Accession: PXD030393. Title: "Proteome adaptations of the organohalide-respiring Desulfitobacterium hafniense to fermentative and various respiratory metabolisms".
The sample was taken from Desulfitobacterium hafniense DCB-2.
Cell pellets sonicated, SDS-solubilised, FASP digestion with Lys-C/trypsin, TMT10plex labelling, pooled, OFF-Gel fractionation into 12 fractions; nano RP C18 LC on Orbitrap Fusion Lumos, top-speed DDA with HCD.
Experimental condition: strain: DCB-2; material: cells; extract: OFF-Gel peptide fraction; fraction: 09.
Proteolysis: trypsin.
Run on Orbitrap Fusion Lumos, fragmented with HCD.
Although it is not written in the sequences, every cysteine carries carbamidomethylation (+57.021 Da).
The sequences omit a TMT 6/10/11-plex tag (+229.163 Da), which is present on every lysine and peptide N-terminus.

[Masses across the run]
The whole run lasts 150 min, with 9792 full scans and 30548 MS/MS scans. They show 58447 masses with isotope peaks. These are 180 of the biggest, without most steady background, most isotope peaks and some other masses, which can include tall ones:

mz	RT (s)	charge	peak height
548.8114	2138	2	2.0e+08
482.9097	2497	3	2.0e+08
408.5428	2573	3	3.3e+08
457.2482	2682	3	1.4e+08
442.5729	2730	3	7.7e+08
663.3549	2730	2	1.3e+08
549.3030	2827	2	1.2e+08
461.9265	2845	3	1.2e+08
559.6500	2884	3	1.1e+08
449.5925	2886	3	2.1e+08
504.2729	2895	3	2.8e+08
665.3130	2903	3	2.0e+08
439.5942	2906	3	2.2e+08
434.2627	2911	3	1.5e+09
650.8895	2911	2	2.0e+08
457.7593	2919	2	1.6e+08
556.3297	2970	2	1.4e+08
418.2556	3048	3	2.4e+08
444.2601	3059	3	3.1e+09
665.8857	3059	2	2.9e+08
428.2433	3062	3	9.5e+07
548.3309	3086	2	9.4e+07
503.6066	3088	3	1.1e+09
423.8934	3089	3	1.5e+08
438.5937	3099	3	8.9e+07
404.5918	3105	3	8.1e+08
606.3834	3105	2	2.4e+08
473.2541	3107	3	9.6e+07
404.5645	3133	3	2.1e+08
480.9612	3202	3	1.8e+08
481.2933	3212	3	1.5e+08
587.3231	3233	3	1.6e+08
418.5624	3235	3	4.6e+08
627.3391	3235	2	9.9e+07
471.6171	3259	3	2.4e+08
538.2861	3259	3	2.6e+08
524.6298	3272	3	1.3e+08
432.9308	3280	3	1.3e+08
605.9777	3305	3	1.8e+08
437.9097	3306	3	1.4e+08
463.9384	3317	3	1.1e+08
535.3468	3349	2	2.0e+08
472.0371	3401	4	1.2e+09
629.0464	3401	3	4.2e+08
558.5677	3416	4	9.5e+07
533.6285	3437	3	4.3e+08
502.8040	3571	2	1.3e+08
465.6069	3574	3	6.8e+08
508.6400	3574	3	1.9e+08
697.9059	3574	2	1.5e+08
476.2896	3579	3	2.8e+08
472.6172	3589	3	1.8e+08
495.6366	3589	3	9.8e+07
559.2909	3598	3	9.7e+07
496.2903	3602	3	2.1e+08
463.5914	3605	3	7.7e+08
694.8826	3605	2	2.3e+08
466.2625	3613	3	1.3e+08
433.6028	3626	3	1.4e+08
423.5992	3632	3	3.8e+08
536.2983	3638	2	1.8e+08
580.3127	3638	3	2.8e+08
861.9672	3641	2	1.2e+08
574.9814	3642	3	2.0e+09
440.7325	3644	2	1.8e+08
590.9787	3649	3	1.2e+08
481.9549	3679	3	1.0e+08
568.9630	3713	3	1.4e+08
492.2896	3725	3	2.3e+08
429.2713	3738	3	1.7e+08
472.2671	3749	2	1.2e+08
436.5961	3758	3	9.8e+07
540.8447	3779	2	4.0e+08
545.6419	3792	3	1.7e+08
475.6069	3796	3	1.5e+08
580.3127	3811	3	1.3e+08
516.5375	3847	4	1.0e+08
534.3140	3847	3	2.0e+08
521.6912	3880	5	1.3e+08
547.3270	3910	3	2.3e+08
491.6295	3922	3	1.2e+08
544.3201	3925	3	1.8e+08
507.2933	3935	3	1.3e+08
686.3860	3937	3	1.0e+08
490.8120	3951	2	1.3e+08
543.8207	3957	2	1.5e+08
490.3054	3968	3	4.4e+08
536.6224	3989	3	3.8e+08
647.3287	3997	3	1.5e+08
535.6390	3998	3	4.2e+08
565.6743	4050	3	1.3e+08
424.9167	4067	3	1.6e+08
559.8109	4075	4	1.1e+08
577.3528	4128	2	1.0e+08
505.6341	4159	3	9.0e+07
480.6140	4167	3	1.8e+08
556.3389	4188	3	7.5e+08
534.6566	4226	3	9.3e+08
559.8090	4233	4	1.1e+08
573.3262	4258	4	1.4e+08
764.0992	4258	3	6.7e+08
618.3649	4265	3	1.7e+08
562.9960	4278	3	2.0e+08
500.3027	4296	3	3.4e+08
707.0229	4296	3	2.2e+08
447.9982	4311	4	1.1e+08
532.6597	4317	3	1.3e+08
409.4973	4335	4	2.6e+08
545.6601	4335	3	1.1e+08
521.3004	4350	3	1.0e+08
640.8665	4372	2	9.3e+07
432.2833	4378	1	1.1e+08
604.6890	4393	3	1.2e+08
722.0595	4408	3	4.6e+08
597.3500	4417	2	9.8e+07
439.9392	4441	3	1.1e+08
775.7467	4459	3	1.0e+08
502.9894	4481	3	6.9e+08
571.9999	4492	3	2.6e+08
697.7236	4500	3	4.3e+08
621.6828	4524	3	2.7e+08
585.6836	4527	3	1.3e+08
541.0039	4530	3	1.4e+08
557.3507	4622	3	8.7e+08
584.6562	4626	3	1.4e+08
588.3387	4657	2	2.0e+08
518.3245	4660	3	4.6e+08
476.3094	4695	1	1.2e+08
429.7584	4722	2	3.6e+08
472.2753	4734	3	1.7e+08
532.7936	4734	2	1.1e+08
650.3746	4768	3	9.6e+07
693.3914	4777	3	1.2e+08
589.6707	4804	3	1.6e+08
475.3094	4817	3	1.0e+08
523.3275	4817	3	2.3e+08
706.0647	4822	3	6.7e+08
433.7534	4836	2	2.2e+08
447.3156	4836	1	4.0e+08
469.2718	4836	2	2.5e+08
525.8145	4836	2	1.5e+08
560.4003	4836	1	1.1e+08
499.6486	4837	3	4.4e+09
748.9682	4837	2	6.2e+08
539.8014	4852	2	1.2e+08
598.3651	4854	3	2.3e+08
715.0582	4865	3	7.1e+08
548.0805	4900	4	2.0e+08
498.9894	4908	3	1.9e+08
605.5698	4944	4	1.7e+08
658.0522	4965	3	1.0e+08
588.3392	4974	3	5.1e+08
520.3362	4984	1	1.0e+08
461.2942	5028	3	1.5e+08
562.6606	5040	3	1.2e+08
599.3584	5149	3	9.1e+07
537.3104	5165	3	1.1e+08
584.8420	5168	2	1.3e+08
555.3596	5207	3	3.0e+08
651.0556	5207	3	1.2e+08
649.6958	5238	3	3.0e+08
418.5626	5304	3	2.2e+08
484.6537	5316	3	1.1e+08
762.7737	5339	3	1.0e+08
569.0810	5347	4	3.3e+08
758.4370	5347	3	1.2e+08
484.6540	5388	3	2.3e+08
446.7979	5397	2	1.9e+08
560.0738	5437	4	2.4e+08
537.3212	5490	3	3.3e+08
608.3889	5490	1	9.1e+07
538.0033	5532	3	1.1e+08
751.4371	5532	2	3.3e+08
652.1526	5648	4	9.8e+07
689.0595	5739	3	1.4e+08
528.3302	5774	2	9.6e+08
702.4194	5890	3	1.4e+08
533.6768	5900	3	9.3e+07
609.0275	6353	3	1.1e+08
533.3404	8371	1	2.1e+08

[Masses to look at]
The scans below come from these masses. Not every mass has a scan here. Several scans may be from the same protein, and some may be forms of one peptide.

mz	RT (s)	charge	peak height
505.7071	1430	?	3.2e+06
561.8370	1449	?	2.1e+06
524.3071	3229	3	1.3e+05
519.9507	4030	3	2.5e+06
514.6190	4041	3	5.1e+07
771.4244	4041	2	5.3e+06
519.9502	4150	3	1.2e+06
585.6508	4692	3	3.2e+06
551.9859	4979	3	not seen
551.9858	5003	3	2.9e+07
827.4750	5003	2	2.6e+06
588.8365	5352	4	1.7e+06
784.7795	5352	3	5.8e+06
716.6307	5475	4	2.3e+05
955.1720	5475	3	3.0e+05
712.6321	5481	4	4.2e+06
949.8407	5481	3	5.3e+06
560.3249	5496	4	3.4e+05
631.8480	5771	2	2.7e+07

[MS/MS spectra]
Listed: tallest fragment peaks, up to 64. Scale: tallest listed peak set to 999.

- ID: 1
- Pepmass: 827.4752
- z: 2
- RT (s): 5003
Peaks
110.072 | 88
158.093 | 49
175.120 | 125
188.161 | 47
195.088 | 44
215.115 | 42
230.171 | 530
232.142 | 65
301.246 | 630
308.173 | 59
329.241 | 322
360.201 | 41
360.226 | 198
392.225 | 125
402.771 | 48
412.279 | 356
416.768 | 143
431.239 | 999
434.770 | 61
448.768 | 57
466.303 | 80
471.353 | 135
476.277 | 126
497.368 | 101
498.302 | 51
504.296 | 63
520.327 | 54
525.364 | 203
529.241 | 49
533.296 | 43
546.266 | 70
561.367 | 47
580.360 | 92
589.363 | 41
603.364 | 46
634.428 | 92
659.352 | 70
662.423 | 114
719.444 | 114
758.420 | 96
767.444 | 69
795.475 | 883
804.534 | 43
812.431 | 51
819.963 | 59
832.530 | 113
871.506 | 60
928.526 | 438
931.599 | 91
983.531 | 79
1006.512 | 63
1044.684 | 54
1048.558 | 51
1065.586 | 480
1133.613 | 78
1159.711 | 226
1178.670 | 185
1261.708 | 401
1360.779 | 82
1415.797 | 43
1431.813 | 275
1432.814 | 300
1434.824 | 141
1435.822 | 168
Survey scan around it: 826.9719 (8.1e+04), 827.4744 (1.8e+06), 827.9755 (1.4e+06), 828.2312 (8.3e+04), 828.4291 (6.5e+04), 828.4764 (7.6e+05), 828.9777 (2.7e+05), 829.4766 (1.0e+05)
Peaks accounted for: 175.12 y1, 232.14 y2, 360.20 y3, 431.24 y4, 546.27 y5, 659.35 y6, 758.42 y7, 871.51 y8, 928.53 y9, 1065.59 y10, 533.30 y10++, 1178.67 y11, 329.24 b1, 476.28 b2, 589.36 b3, 448.77 b6++, 498.30 b7++, 158.09 y1-NH3, 215.12 y2-NH3, 529.24 y5-NH3, 1048.56 y10-NH3, 1261.71 y12-CH4SO, 412.28 b2-CH4SO, 525.36 b3-CH4SO, 662.42 b4-CH4SO, 719.44 b5-CH4SO, 832.53 b6-CH4SO, 931.60 b7-CH4SO, 1044.68 b8-CH4SO, 1159.71 b9-CH4SO, 301.25 a1, 561.37 a3, 795.48 precursor-CH4SO++, 195.09 internal HG, 308.17 internal IHG, 110.07 immonium H, 230.17 intact tag
Peptide call: VM(ox)IHGLVLDAQGR
Confidence: 0.99
Source protein: Valine--tRNA ligase (valS, B8FVG4)

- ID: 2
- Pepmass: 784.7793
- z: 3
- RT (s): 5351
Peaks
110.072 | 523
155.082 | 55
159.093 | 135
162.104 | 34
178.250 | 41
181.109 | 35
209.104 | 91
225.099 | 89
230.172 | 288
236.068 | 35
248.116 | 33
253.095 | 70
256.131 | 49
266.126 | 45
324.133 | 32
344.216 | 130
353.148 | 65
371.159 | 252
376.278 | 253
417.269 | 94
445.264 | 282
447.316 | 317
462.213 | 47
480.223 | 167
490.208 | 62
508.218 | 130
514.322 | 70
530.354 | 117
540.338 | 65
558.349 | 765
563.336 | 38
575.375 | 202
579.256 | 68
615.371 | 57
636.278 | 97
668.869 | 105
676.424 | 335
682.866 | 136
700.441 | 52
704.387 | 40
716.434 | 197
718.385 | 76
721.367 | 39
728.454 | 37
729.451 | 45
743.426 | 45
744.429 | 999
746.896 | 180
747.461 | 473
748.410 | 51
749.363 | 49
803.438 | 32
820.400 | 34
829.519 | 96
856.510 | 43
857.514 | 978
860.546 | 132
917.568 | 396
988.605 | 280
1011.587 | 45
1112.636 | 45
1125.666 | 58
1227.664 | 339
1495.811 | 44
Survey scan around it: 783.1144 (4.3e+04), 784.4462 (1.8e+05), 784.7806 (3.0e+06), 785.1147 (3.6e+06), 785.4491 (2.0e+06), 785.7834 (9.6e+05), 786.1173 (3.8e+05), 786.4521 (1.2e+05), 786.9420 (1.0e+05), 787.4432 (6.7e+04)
Peaks accounted for: 376.28 y1, 447.32 y2, 575.38 y3, 676.42 y4, 747.46 y5, 860.55 y6, 917.57 y7, 988.61 y8, 1125.67 y9, 563.34 y9++, 1495.81 y13, 748.41 y13++, 344.22 b1, 445.26 b2, 558.35 b3, 744.43 b4, 857.51 b5, 1011.59 b7, 1112.64 b8, 1227.66 b9, 682.87 b10++, 718.39 b11++, 746.90 b12++, 803.44 b13++, 729.45 y5-H2O, 540.34 b3-H2O, 417.27 a2, 530.35 a3, 716.43 a4, 829.52 a5, 155.08 internal PG, 181.11 internal HA-CO, 209.10 internal HA, 225.10 internal DH-CO, 253.10 internal DH, 256.13 internal PGT, 266.13 internal HAG, 324.13 internal DHA, 371.16 internal PGTD, 508.22 internal PGTDH, 579.26 internal PGTDHA, 110.07 immonium H, 159.09 immonium W, 230.17 intact tag
Peptide call: NTLWLPGTDHAGIATQAK
Confidence: 0.99
Source protein: Valine--tRNA ligase (valS, B8FVG4)

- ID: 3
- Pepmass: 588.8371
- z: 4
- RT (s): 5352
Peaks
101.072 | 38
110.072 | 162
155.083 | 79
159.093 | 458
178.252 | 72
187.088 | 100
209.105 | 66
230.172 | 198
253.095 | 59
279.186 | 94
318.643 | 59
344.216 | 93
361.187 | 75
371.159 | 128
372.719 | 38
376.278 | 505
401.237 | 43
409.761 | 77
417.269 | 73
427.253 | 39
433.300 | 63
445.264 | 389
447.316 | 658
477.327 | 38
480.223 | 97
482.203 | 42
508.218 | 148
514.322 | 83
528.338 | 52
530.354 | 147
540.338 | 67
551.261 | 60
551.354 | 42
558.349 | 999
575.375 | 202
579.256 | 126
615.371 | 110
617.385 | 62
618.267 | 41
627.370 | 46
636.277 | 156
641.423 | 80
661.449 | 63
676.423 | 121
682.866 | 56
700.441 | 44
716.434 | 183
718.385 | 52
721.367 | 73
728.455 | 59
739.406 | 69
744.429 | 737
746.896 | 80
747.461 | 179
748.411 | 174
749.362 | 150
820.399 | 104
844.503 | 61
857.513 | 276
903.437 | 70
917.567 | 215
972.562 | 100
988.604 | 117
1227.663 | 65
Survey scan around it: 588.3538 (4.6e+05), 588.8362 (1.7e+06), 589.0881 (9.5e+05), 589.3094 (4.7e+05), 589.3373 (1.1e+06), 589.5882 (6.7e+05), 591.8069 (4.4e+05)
The same neutral mass as scan 2, in a different charge state and at about the same time. Shared peaks include scan 2's y1, y2, y3, y4, y5, y7, y8 and y13++.
Peaks accounted for: 376.28 y1, 447.32 y2, 575.38 y3, 676.42 y4, 747.46 y5, 917.57 y7, 988.60 y8, 748.41 y13++, 344.22 b1, 445.26 b2, 558.35 b3, 744.43 b4, 857.51 b5, 1227.66 b9, 682.87 b10++, 718.39 b11++, 746.90 b12++, 739.41 y13-H2O++, 427.25 b2-H2O, 540.34 b3-H2O, 417.27 a2, 530.35 a3, 716.43 a4, 155.08 internal PG, 209.11 internal HA, 253.10 internal DH, 371.16 internal PGTD, 508.22 internal PGTDH, 579.26 internal PGTDHA, 101.07 immonium Q, 110.07 immonium H, 159.09 immonium W, 230.17 intact tag
Peptide call: NTLWLPGTDHAGIATQAK
Confidence: 0.99
Source protein: Valine--tRNA ligase (valS, B8FVG4)

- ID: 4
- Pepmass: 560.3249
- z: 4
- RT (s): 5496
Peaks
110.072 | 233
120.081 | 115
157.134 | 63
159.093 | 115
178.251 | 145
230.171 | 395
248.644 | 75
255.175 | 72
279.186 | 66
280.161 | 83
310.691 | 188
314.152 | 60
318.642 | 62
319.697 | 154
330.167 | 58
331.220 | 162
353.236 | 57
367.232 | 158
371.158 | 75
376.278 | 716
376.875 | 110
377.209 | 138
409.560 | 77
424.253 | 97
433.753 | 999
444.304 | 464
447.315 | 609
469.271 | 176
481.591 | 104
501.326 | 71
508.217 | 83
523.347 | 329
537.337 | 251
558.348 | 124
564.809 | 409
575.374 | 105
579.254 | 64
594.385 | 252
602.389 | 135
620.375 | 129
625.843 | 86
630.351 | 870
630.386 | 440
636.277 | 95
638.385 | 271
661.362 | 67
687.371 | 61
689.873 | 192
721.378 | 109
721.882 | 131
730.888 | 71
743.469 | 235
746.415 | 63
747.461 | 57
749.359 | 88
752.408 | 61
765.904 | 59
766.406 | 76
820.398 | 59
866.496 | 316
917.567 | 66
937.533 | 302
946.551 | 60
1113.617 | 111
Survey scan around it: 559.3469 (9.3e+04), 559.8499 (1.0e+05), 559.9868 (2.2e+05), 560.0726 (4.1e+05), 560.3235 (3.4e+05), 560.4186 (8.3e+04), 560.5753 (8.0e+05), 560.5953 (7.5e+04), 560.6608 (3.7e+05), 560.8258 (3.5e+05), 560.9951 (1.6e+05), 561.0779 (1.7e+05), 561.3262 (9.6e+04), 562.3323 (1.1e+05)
Relative to scan 2, this peptide measures about 114.05 Da lighter. Shared peaks include scan 2's y1, y2, y3, y5 and y7. Shifted by that mass: that scan's b2 to 331.22 (b1 here), b3 to 444.30 (b2 here), b4 to 630.39 (b3 here), b5 to 743.47 (b4 here), b9 to 1113.62 (b8 here).
Peaks accounted for: 376.28 y1, 447.32 y2, 575.37 y3, 747.46 y5, 917.57 y7, 331.22 b1, 444.30 b2, 630.39 b3, 743.47 b4, 1113.62 b8, 625.84 b9++, 661.36 b10++, 689.87 b11++, 746.42 b12++, 558.35 y3-NH3, 602.39 a3, 371.16 internal PGTD, 508.22 internal PGTDH, 579.25 internal PGTDHA, 110.07 immonium H, 159.09 immonium W, 230.17 intact tag
Peptide call: TLWLPGTDHAGIATQAK
Confidence: 0.99
Source protein: Valine--tRNA ligase (valS, B8FVG4)

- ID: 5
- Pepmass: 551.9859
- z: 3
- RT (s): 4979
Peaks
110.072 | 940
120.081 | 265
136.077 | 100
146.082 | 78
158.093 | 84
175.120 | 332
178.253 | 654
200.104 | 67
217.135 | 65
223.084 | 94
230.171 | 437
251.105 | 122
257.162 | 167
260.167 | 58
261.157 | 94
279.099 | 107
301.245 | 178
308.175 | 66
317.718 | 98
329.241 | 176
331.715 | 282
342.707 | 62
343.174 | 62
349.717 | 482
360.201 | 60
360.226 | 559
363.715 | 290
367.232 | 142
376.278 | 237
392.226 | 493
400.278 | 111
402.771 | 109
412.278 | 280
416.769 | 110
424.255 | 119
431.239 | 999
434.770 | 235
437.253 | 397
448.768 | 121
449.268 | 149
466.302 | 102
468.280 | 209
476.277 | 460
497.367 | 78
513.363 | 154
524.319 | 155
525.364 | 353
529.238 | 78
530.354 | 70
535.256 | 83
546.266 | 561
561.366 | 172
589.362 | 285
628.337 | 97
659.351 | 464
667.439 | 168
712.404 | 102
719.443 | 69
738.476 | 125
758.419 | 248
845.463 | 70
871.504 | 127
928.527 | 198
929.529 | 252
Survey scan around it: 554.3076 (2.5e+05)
Same neutral mass as scan 1, in a different charge state and at about the same time. Shared peaks include that scan's y1, y3, y4, y5, y6, y7, y8 and y9.
Peaks accounted for: 175.12 y1, 360.20 y3, 431.24 y4, 546.27 y5, 659.35 y6, 758.42 y7, 871.50 y8, 928.53 y9, 329.24 b1, 476.28 b2, 589.36 b3, 363.72 b4++, 392.23 b5++, 448.77 b6++, 158.09 y1-NH3, 343.17 y3-NH3, 529.24 y5-NH3, 412.28 b2-CH4SO, 525.36 b3-CH4SO, 719.44 b5-CH4SO, 301.25 a1, 561.37 a3, 200.10 internal AQ, 308.18 internal IHG, 110.07 immonium H, 230.17 intact tag
Peptide call: VM(ox)IHGLVLDAQGR
Confidence: 0.99
Source protein: Valine--tRNA ligase (valS, B8FVG4)

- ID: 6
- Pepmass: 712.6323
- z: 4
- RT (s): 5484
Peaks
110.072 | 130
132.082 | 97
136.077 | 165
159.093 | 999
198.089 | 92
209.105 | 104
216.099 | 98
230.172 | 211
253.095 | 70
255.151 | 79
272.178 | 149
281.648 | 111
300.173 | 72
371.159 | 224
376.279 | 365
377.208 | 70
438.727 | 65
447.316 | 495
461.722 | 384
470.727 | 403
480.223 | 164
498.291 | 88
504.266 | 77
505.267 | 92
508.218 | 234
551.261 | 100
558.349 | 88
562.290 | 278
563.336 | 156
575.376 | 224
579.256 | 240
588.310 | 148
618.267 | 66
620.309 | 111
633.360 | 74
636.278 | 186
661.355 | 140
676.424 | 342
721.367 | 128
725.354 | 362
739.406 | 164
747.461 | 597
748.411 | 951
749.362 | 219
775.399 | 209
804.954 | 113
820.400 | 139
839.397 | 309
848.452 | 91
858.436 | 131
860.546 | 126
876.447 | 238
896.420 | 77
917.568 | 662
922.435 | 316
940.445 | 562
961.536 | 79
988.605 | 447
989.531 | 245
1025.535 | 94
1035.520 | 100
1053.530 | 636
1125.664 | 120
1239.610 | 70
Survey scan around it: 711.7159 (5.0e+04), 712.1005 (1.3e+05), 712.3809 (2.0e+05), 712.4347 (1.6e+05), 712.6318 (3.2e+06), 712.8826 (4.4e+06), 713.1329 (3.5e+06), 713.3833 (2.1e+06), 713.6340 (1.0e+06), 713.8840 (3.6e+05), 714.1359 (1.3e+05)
Against scan 3, this peptide measures about 495.18 Da heavier. Shared peaks include that scan's y1, y2, y3, y4, y5, y7, y8 and y13++. Moved by the same mass: that scan's b1 to 839.40 (b5 here), b2 to 940.45 (b6 here), b3 to 1053.53 (b7 here), b4 to 1239.61 (b8 here).
Peaks accounted for: 376.28 y1, 447.32 y2, 575.38 y3, 676.42 y4, 747.46 y5, 860.55 y6, 917.57 y7, 988.61 y8, 1125.66 y9, 563.34 y9++, 748.41 y13++, 804.95 y14++, 377.21 b1, 505.27 b2, 562.29 b3, 725.35 b4, 839.40 b5, 940.45 b6, 1053.53 b7, 1239.61 b8, 558.35 y3-NH3, 739.41 y13-H2O++, 498.29 b3-CH4SO, 661.36 b4-CH4SO, 775.40 b5-CH4SO, 876.45 b6-CH4SO, 922.44 b6-H2O, 989.53 b7-CH4SO, 1035.52 b7-H2O, 1025.54 a7, 198.09 internal NT-H2O, 209.11 internal HA, 216.10 internal NT, 253.10 internal DH, 272.18 internal LW-CO, 300.17 internal LW, 371.16 internal PGTD, 508.22 internal PGTDH, 579.26 internal PGTDHA, 110.07 immonium H, 136.08 immonium Y, 159.09 immonium W, 230.17 intact tag
Peptide call: M(ox)QGYNTLWLPGTDHAGIATQAK
Confidence: 0.99
Source protein: Valine--tRNA ligase (valS, B8FVG4)

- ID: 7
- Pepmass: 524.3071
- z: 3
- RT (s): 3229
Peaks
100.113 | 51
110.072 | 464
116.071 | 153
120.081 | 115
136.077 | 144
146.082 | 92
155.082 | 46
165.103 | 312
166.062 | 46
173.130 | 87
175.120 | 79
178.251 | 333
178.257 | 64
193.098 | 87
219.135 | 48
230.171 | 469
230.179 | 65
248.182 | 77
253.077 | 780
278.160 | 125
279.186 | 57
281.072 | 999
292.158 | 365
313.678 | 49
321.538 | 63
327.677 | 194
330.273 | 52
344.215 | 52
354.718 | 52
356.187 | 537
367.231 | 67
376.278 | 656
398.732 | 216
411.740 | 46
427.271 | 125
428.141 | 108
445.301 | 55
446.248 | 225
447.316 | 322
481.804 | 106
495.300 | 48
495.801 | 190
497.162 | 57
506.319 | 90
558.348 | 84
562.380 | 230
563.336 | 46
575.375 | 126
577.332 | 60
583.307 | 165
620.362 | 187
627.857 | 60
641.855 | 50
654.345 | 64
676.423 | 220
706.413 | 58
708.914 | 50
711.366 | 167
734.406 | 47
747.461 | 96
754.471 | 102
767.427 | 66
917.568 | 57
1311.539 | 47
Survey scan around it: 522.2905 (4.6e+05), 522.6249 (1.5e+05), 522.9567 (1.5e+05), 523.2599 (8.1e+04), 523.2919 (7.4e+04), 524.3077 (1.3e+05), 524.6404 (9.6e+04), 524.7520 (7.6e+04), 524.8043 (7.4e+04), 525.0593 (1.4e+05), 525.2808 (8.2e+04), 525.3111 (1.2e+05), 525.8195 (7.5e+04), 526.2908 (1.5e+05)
Relative to scan 4, this peptide measures about 667.37 Da lighter. Recurring here: that scan's y1, y2, y3, y5 and y7. Moved by the same mass, divided by the ion's charge: that scan's b8 to 446.25 (b2 here), b9++ to 292.16 (b3++ here), b10++ to 327.68 (b4++ here), b11++ to 356.19 (b5++ here).
Peaks accounted for: 376.28 y1, 447.32 y2, 575.38 y3, 676.42 y4, 747.46 y5, 917.57 y7, 563.34 y9++, 446.25 b2, 583.31 b3, 292.16 b3++, 654.35 b4, 327.68 b4++, 711.37 b5, 356.19 b5++, 558.35 y3-NH3, 110.07 immonium H, 230.17 intact tag
Peptide call: TDHAGIATQAK
Confidence: 0.99
Source protein: Valine--tRNA ligase (valS, B8FVG4)

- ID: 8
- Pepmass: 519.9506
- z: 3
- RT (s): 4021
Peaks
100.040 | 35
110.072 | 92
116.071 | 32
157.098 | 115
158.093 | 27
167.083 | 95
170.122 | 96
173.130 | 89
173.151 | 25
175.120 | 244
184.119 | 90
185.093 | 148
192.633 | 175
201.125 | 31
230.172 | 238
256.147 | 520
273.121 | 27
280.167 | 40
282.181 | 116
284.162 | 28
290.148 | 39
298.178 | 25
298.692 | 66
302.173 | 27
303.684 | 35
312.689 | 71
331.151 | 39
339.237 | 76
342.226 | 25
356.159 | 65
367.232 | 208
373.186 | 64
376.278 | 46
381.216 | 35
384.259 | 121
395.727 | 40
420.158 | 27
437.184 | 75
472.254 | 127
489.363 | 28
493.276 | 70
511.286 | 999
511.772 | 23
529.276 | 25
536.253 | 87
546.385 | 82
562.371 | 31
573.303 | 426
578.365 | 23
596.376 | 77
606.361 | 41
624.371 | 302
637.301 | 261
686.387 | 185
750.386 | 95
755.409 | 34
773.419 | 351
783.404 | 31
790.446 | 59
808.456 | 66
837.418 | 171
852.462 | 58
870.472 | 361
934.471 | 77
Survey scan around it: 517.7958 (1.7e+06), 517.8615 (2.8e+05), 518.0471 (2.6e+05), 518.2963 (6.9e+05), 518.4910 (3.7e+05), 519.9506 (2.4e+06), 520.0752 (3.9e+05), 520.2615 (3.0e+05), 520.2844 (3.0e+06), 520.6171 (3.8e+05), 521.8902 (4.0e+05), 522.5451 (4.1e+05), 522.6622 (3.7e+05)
Peaks accounted for: no ion series assigned
Peptide call: none found

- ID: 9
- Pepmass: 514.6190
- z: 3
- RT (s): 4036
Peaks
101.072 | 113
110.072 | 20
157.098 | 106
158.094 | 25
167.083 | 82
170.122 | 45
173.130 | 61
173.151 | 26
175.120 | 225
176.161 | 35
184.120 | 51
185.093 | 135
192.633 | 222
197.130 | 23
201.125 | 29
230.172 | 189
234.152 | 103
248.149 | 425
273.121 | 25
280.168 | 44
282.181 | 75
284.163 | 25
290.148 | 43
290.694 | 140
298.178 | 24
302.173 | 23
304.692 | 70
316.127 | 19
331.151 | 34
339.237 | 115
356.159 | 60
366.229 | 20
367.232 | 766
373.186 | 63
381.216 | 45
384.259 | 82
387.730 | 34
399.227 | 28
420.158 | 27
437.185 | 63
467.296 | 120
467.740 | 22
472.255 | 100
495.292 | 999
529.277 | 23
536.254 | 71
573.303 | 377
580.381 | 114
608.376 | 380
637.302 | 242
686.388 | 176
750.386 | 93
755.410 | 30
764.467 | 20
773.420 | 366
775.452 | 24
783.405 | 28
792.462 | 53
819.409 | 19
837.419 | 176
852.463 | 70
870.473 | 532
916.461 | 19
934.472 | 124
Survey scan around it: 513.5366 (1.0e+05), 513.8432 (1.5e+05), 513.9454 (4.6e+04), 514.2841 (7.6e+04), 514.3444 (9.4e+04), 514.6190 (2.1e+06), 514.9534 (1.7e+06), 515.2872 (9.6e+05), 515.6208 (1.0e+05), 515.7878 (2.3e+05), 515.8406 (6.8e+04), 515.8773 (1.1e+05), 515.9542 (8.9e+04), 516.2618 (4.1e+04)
Peaks accounted for: 175.12 y1, 290.15 y2, 437.19 y3, 536.25 y4, 637.30 y5, 750.39 y6, 837.42 y7, 934.47 y8, 467.74 y8++, 367.23 b1, 184.12 b1++, 495.29 b2, 248.15 b2++, 608.38 b3, 304.69 b3++, 792.46 b5, 158.09 y1-NH3, 273.12 y2-NH3, 373.19 y3-CH4SO, 420.16 y3-NH3, 472.26 y4-CH4SO, 573.30 y5-CH4SO, 686.39 y6-CH4SO, 773.42 y7-CH4SO, 819.41 y7-H2O, 870.47 y8-CH4SO, 916.46 y8-H2O, 387.73 b5-H2O++, 339.24 a1, 467.30 a2, 580.38 a3, 764.47 a5, 157.10 internal PS-CO, 167.08 internal PS-H2O, 173.13 internal SI-CO, 185.09 internal PS, 201.13 internal SI, 280.17 internal LPS-H2O, 284.16 internal SIT-H2O, 298.18 internal LPS, 302.17 internal SIT, 399.23 internal PSIT, 101.07 immonium Q, 110.07 immonium H, 230.17 intact tag
Peptide call: HQLPSITVM(ox)DR
Confidence: 0.99
Source protein: Valine--tRNA ligase (valS, B8FVG4)

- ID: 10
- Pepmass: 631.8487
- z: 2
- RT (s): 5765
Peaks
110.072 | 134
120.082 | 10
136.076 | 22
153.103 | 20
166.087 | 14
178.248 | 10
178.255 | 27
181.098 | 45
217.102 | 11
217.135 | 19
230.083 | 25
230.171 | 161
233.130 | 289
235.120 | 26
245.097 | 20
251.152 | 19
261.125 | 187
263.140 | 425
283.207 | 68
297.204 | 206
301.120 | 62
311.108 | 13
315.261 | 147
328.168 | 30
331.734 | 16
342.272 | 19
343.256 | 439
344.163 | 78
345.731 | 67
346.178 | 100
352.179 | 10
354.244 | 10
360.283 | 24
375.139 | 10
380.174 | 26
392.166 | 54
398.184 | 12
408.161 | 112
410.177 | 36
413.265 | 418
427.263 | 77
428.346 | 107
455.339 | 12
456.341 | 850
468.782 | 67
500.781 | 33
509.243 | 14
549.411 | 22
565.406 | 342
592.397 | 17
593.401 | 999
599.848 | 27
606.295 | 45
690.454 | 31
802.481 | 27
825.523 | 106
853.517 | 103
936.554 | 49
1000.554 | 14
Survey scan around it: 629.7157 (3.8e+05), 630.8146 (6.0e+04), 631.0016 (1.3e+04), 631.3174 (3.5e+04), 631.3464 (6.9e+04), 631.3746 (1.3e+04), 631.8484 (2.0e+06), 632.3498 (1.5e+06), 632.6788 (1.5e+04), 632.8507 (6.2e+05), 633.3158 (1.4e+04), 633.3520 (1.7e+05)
Peaks accounted for: 166.09 y1, 263.14 y2, 410.18 y3, 343.26 b1, 456.34 b2, 593.40 b3, 690.45 b4, 345.73 b4++, 853.52 b5, 427.26 b5++, 1000.55 b6, 500.78 b6++, 346.18 y3-CH4SO, 392.17 y3-H2O, 509.24 y4-CH4SO, 606.30 y5-CH4SO, 936.55 b6-CH4SO, 315.26 a1, 428.35 a2, 565.41 a3, 825.52 a5, 599.85 precursor-CH4SO++, 217.10 internal M(ox)P-CO, 233.13 internal PY-CO, 235.12 internal HP, 245.10 internal M(ox)P, 251.15 internal LH, 261.13 internal PY, 311.11 internal YM(ox), 398.18 internal HPY, 408.16 internal PYM(ox), 110.07 immonium H, 120.08 immonium F, 136.08 immonium Y, 230.17 intact tag
Peptide call: LLHPYM(ox)PF
Confidence: 0.99
Source protein: Valine--tRNA ligase (valS, B8FVG4)

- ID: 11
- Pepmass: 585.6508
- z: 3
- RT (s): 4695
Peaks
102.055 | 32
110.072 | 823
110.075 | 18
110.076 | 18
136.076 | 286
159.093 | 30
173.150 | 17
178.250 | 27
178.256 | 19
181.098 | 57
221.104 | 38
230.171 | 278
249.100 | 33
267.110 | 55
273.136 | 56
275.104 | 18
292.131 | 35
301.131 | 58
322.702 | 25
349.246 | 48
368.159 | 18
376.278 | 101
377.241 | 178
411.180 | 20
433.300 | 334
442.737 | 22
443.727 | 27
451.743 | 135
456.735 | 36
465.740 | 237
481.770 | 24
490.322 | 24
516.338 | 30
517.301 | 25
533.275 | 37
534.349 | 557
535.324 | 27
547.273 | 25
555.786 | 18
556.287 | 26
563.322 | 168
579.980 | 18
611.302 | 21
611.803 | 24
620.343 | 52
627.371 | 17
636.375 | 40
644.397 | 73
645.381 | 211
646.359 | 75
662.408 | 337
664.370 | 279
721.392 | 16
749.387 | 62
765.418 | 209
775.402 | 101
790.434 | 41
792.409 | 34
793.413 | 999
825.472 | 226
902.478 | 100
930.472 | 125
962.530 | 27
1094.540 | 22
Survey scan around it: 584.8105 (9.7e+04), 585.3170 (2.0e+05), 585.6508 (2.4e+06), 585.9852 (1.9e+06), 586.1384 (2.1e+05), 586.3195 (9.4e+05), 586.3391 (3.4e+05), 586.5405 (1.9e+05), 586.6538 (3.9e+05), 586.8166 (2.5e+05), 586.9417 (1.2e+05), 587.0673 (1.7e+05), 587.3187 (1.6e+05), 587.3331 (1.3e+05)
Peaks accounted for: 376.28 y1, 433.30 y2, 534.35 y3, 662.41 y4, 825.47 y5, 962.53 y6, 481.77 y6++, 377.24 b1, 563.32 b2, 664.37 b3, 793.41 b4, 930.47 b5, 465.74 b5++, 547.27 b6++, 611.30 b7++, 516.34 y3-H2O, 644.40 y4-H2O, 645.38 y4-NH3, 322.70 y4-H2O++, 646.36 b3-H2O, 775.40 b4-H2O, 456.74 b5-H2O++, 349.25 a1, 535.32 a2, 636.38 a3, 765.42 a4, 902.48 a5, 579.98 precursor-NH3+++, 249.10 internal EH-H2O, 267.11 internal EH, 273.14 internal HY-CO, 292.13 internal YQ, 301.13 internal HY, 368.16 internal TEH, 102.06 immonium E, 110.07 immonium H, 136.08 immonium Y, 159.09 immonium W, 230.17 intact tag, 611.80 b7++ isotope
Peptide call: FWTEHYQTGK
Confidence: 0.99
Source protein: Transcriptional regulator, AraC family (Dhaf_0011, B8FXX5)

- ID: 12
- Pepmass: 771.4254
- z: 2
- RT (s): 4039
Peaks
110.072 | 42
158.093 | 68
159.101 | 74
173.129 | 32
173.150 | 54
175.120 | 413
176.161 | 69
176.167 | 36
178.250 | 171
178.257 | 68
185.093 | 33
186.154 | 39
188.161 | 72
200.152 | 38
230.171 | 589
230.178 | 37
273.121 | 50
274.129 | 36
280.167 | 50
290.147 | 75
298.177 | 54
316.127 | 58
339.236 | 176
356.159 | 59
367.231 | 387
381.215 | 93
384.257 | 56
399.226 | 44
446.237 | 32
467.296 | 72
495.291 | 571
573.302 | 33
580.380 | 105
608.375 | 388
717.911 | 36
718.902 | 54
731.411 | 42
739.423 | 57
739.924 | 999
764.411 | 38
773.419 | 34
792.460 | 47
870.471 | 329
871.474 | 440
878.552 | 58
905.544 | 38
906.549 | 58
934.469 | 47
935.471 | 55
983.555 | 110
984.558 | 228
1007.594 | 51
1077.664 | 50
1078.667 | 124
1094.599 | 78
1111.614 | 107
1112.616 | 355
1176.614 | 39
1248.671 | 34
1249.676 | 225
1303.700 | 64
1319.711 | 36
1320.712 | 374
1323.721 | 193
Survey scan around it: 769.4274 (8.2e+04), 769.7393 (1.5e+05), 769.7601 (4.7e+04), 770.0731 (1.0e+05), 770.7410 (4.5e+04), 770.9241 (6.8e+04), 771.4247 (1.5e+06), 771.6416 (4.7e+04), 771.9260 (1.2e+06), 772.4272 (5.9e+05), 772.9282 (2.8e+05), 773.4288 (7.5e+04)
The same neutral mass as scan 9, in a different charge state and at about the same time. Shared peaks include scan 9's b1, b2, b3, b5, y1, y2 and y8.
Peaks accounted for: 175.12 y1, 290.15 y2, 934.47 y8, 367.23 b1, 495.29 b2, 608.38 b3, 792.46 b5, 905.54 b6, 158.09 y1-NH3, 273.12 y2-NH3, 573.30 y5-CH4SO, 773.42 y7-CH4SO, 870.47 y8-CH4SO, 983.56 y9-CH4SO, 1111.61 y10-CH4SO, 339.24 a1, 467.30 a2, 580.38 a3, 739.42 precursor-CH4SO++, 280.17 internal LPS-H2O, 298.18 internal LPS, 399.23 internal PSIT, 110.07 immonium H, 230.17 intact tag, 935.47 y8 isotope
Peptide call: HQLPSITVM(ox)DR
Confidence: 0.99
Source protein: Valine--tRNA ligase (valS, B8FVG4)

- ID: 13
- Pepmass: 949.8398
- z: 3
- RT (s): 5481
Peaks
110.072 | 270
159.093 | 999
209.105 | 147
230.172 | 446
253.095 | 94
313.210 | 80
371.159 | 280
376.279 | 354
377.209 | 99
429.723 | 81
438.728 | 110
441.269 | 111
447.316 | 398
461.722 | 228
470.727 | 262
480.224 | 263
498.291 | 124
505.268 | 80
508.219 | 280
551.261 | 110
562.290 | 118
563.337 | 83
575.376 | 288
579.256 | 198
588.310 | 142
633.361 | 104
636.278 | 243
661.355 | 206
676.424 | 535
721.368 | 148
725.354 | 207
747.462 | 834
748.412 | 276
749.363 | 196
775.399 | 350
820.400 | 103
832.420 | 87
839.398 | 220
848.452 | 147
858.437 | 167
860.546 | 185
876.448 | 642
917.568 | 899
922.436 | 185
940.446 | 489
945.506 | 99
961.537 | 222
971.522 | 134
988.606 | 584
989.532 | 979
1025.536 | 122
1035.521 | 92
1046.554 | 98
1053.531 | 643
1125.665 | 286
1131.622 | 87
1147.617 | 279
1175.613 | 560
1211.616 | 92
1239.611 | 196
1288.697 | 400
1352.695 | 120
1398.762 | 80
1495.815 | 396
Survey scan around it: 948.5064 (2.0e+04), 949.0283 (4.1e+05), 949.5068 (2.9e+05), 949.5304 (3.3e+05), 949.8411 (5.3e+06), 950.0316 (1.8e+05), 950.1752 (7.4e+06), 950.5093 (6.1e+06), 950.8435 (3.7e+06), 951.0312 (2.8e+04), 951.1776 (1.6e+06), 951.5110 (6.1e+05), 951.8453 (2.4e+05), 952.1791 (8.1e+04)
The same neutral mass as scan 6, at another charge and at about the same time. The peaks in common include scan 6's y4, y5, y6, y7, y8, y9, y9++ and y13++.
Peaks accounted for: 376.28 y1, 447.32 y2, 575.38 y3, 676.42 y4, 747.46 y5, 860.55 y6, 917.57 y7, 988.61 y8, 1125.67 y9, 563.34 y9++, 1398.76 y12, 1495.82 y13, 748.41 y13++, 377.21 b1, 505.27 b2, 562.29 b3, 725.35 b4, 839.40 b5, 940.45 b6, 1053.53 b7, 1239.61 b8, 1352.70 b9, 441.27 b2-CH4SO, 498.29 b3-CH4SO, 661.36 b4-CH4SO, 775.40 b5-CH4SO, 876.45 b6-CH4SO, 922.44 b6-H2O, 989.53 b7-CH4SO, 1035.52 b7-H2O, 1175.61 b8-CH4SO, 1288.70 b9-CH4SO, 1025.54 a7, 1211.62 a8, 209.11 internal HA, 253.10 internal DH, 371.16 internal PGTD, 508.22 internal PGTDH, 579.26 internal PGTDHA, 110.07 immonium H, 159.09 immonium W, 230.17 intact tag
Peptide call: M(ox)QGYNTLWLPGTDHAGIATQAK
Confidence: 0.99
Source protein: Valine--tRNA ligase (valS, B8FVG4)

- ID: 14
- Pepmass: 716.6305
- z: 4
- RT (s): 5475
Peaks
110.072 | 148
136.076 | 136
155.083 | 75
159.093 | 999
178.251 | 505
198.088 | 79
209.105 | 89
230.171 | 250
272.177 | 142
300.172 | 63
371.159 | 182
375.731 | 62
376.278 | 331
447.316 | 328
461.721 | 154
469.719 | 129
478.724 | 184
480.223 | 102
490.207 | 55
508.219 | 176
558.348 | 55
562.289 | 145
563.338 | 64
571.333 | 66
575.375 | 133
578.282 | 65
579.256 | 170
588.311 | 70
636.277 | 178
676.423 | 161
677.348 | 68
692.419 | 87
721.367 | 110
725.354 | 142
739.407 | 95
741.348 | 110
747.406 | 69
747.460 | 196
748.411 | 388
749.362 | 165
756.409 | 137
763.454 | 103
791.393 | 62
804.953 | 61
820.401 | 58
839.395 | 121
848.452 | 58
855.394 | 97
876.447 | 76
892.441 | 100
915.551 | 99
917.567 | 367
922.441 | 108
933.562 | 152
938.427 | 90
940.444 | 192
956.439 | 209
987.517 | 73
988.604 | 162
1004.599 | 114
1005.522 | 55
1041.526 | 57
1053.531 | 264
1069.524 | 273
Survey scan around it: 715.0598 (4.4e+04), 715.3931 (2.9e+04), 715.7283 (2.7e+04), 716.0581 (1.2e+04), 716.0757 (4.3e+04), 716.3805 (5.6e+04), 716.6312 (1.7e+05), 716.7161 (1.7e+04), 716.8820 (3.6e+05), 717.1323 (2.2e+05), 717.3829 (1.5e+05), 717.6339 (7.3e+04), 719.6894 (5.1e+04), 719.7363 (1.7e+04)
Against scan 6, the neutral mass is about 15.99 Da heavier. The peaks in common include that scan's y3, y4, y5, y7, y8, y9++, y13++ and y14++. Shifted by that mass: that scan's b3 to 578.28, b4 to 741.35, b5 to 855.39, b6 to 956.44, b7 to 1069.52.
Peaks accounted for: 376.28 y1, 447.32 y2, 575.38 y3, 676.42 y4, 747.46 y5, 917.57 y7, 988.60 y8, 563.34 y9++, 748.41 y13++, 804.95 y14++, 578.28 b3, 741.35 b4, 855.39 b5, 956.44 b6, 1069.52 b7, 558.35 y3-NH3, 739.41 y13-H2O++, 938.43 b6-H2O, 1041.53 a7, 155.08 internal PG, 209.11 internal HA, 272.18 internal LW-CO, 300.17 internal LW, 371.16 internal PGTD, 508.22 internal PGTDH, 579.26 internal PGTDHA, 110.07 immonium H, 136.08 immonium Y, 159.09 immonium W, 230.17 intact tag
Peptide call: M(diox)QGYNTLWLPGTDHAGIATQAK
Confidence: 0.90
Source protein: Valine--tRNA ligase (valS, B8FVG4)

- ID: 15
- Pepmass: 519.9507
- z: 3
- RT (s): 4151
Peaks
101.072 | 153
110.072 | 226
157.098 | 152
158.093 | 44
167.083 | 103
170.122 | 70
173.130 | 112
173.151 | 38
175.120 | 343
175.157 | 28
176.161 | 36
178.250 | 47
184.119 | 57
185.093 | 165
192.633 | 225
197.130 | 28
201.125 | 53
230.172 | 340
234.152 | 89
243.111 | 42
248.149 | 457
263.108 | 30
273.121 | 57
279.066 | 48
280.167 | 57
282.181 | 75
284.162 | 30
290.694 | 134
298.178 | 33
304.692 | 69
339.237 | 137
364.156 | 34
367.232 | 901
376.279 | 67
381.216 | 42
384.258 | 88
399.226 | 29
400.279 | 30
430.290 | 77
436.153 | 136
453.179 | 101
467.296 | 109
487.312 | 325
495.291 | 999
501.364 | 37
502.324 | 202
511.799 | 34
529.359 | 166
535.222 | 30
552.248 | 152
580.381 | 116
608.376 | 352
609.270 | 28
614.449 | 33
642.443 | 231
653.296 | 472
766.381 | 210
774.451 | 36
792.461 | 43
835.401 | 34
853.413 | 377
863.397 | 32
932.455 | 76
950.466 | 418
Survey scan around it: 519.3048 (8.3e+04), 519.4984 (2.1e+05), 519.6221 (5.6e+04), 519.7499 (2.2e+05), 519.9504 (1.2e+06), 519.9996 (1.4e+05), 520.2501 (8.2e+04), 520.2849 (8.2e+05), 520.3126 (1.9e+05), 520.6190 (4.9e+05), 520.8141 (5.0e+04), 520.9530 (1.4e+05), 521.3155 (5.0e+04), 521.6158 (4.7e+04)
Relative to scan 12, this peptide measures about 15.99 Da heavier. Shared peaks include that scan's b1, b2, b3, b5 and y1. Moved by the same mass: that scan's y8 to 950.47.
Peaks accounted for: 175.12 y1, 453.18 y3, 552.25 y4, 653.30 y5, 766.38 y6, 853.41 y7, 950.47 y8, 367.23 b1, 184.12 b1++, 495.29 b2, 248.15 b2++, 608.38 b3, 304.69 b3++, 792.46 b5, 158.09 y1-NH3, 273.12 y2-NH3, 436.15 y3-NH3, 535.22 y4-NH3, 835.40 y7-H2O, 932.46 y8-H2O, 774.45 b5-H2O, 339.24 a1, 467.30 a2, 580.38 a3, 157.10 internal PS-CO, 167.08 internal PS-H2O, 173.13 internal SI-CO, 185.09 internal PS, 201.13 internal SI, 263.11 internal VM(diox), 279.07 internal M(diox)D, 280.17 internal LPS-H2O, 298.18 internal LPS, 364.16 internal TVM(diox), 399.23 internal PSIT, 101.07 immonium Q, 110.07 immonium H, 230.17 intact tag
Peptide call: HQLPSITVM(diox)DR
Confidence: 0.90
Source protein: Valine--tRNA ligase (valS, B8FVG4)

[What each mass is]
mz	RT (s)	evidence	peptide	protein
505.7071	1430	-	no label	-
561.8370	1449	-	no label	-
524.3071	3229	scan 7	TDHAGIATQAK	valS
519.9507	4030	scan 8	no label	-
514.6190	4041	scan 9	HQLPSITVM(ox)DR	valS
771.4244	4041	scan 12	HQLPSITVM(ox)DR	valS
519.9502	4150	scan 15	HQLPSITVM(diox)DR	valS
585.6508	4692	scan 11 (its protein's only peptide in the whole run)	FWTEHYQTGK	Transcriptional regulator, AraC family (B8FXX5) (rests on one peptide)
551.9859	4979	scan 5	VM(ox)IHGLVLDAQGR	valS
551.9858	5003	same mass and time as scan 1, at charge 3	VM(ox)IHGLVLDAQGR	valS
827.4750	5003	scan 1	VM(ox)IHGLVLDAQGR	valS
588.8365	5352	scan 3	NTLWLPGTDHAGIATQAK	valS
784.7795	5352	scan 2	NTLWLPGTDHAGIATQAK	valS
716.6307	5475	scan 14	M(diox)QGYNTLWLPGTDHAGIATQAK	valS
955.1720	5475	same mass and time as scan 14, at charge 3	M(diox)QGYNTLWLPGTDHAGIATQAK	valS
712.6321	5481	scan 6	M(ox)QGYNTLWLPGTDHAGIATQAK	valS
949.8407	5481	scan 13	M(ox)QGYNTLWLPGTDHAGIATQAK	valS
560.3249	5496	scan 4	TLWLPGTDHAGIATQAK	valS
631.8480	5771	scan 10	LLHPYM(ox)PF	valS

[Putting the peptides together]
- Scans 1, 2, 3, 4, 5, 6, 7, 9, 10, 12, 13, 14 and 15: 7 peptides of Valine--tRNA ligase (valS, B8FVG4). These scans cover residues 74-95, 292-302, 514-526 and 683-690 of its 881 residues.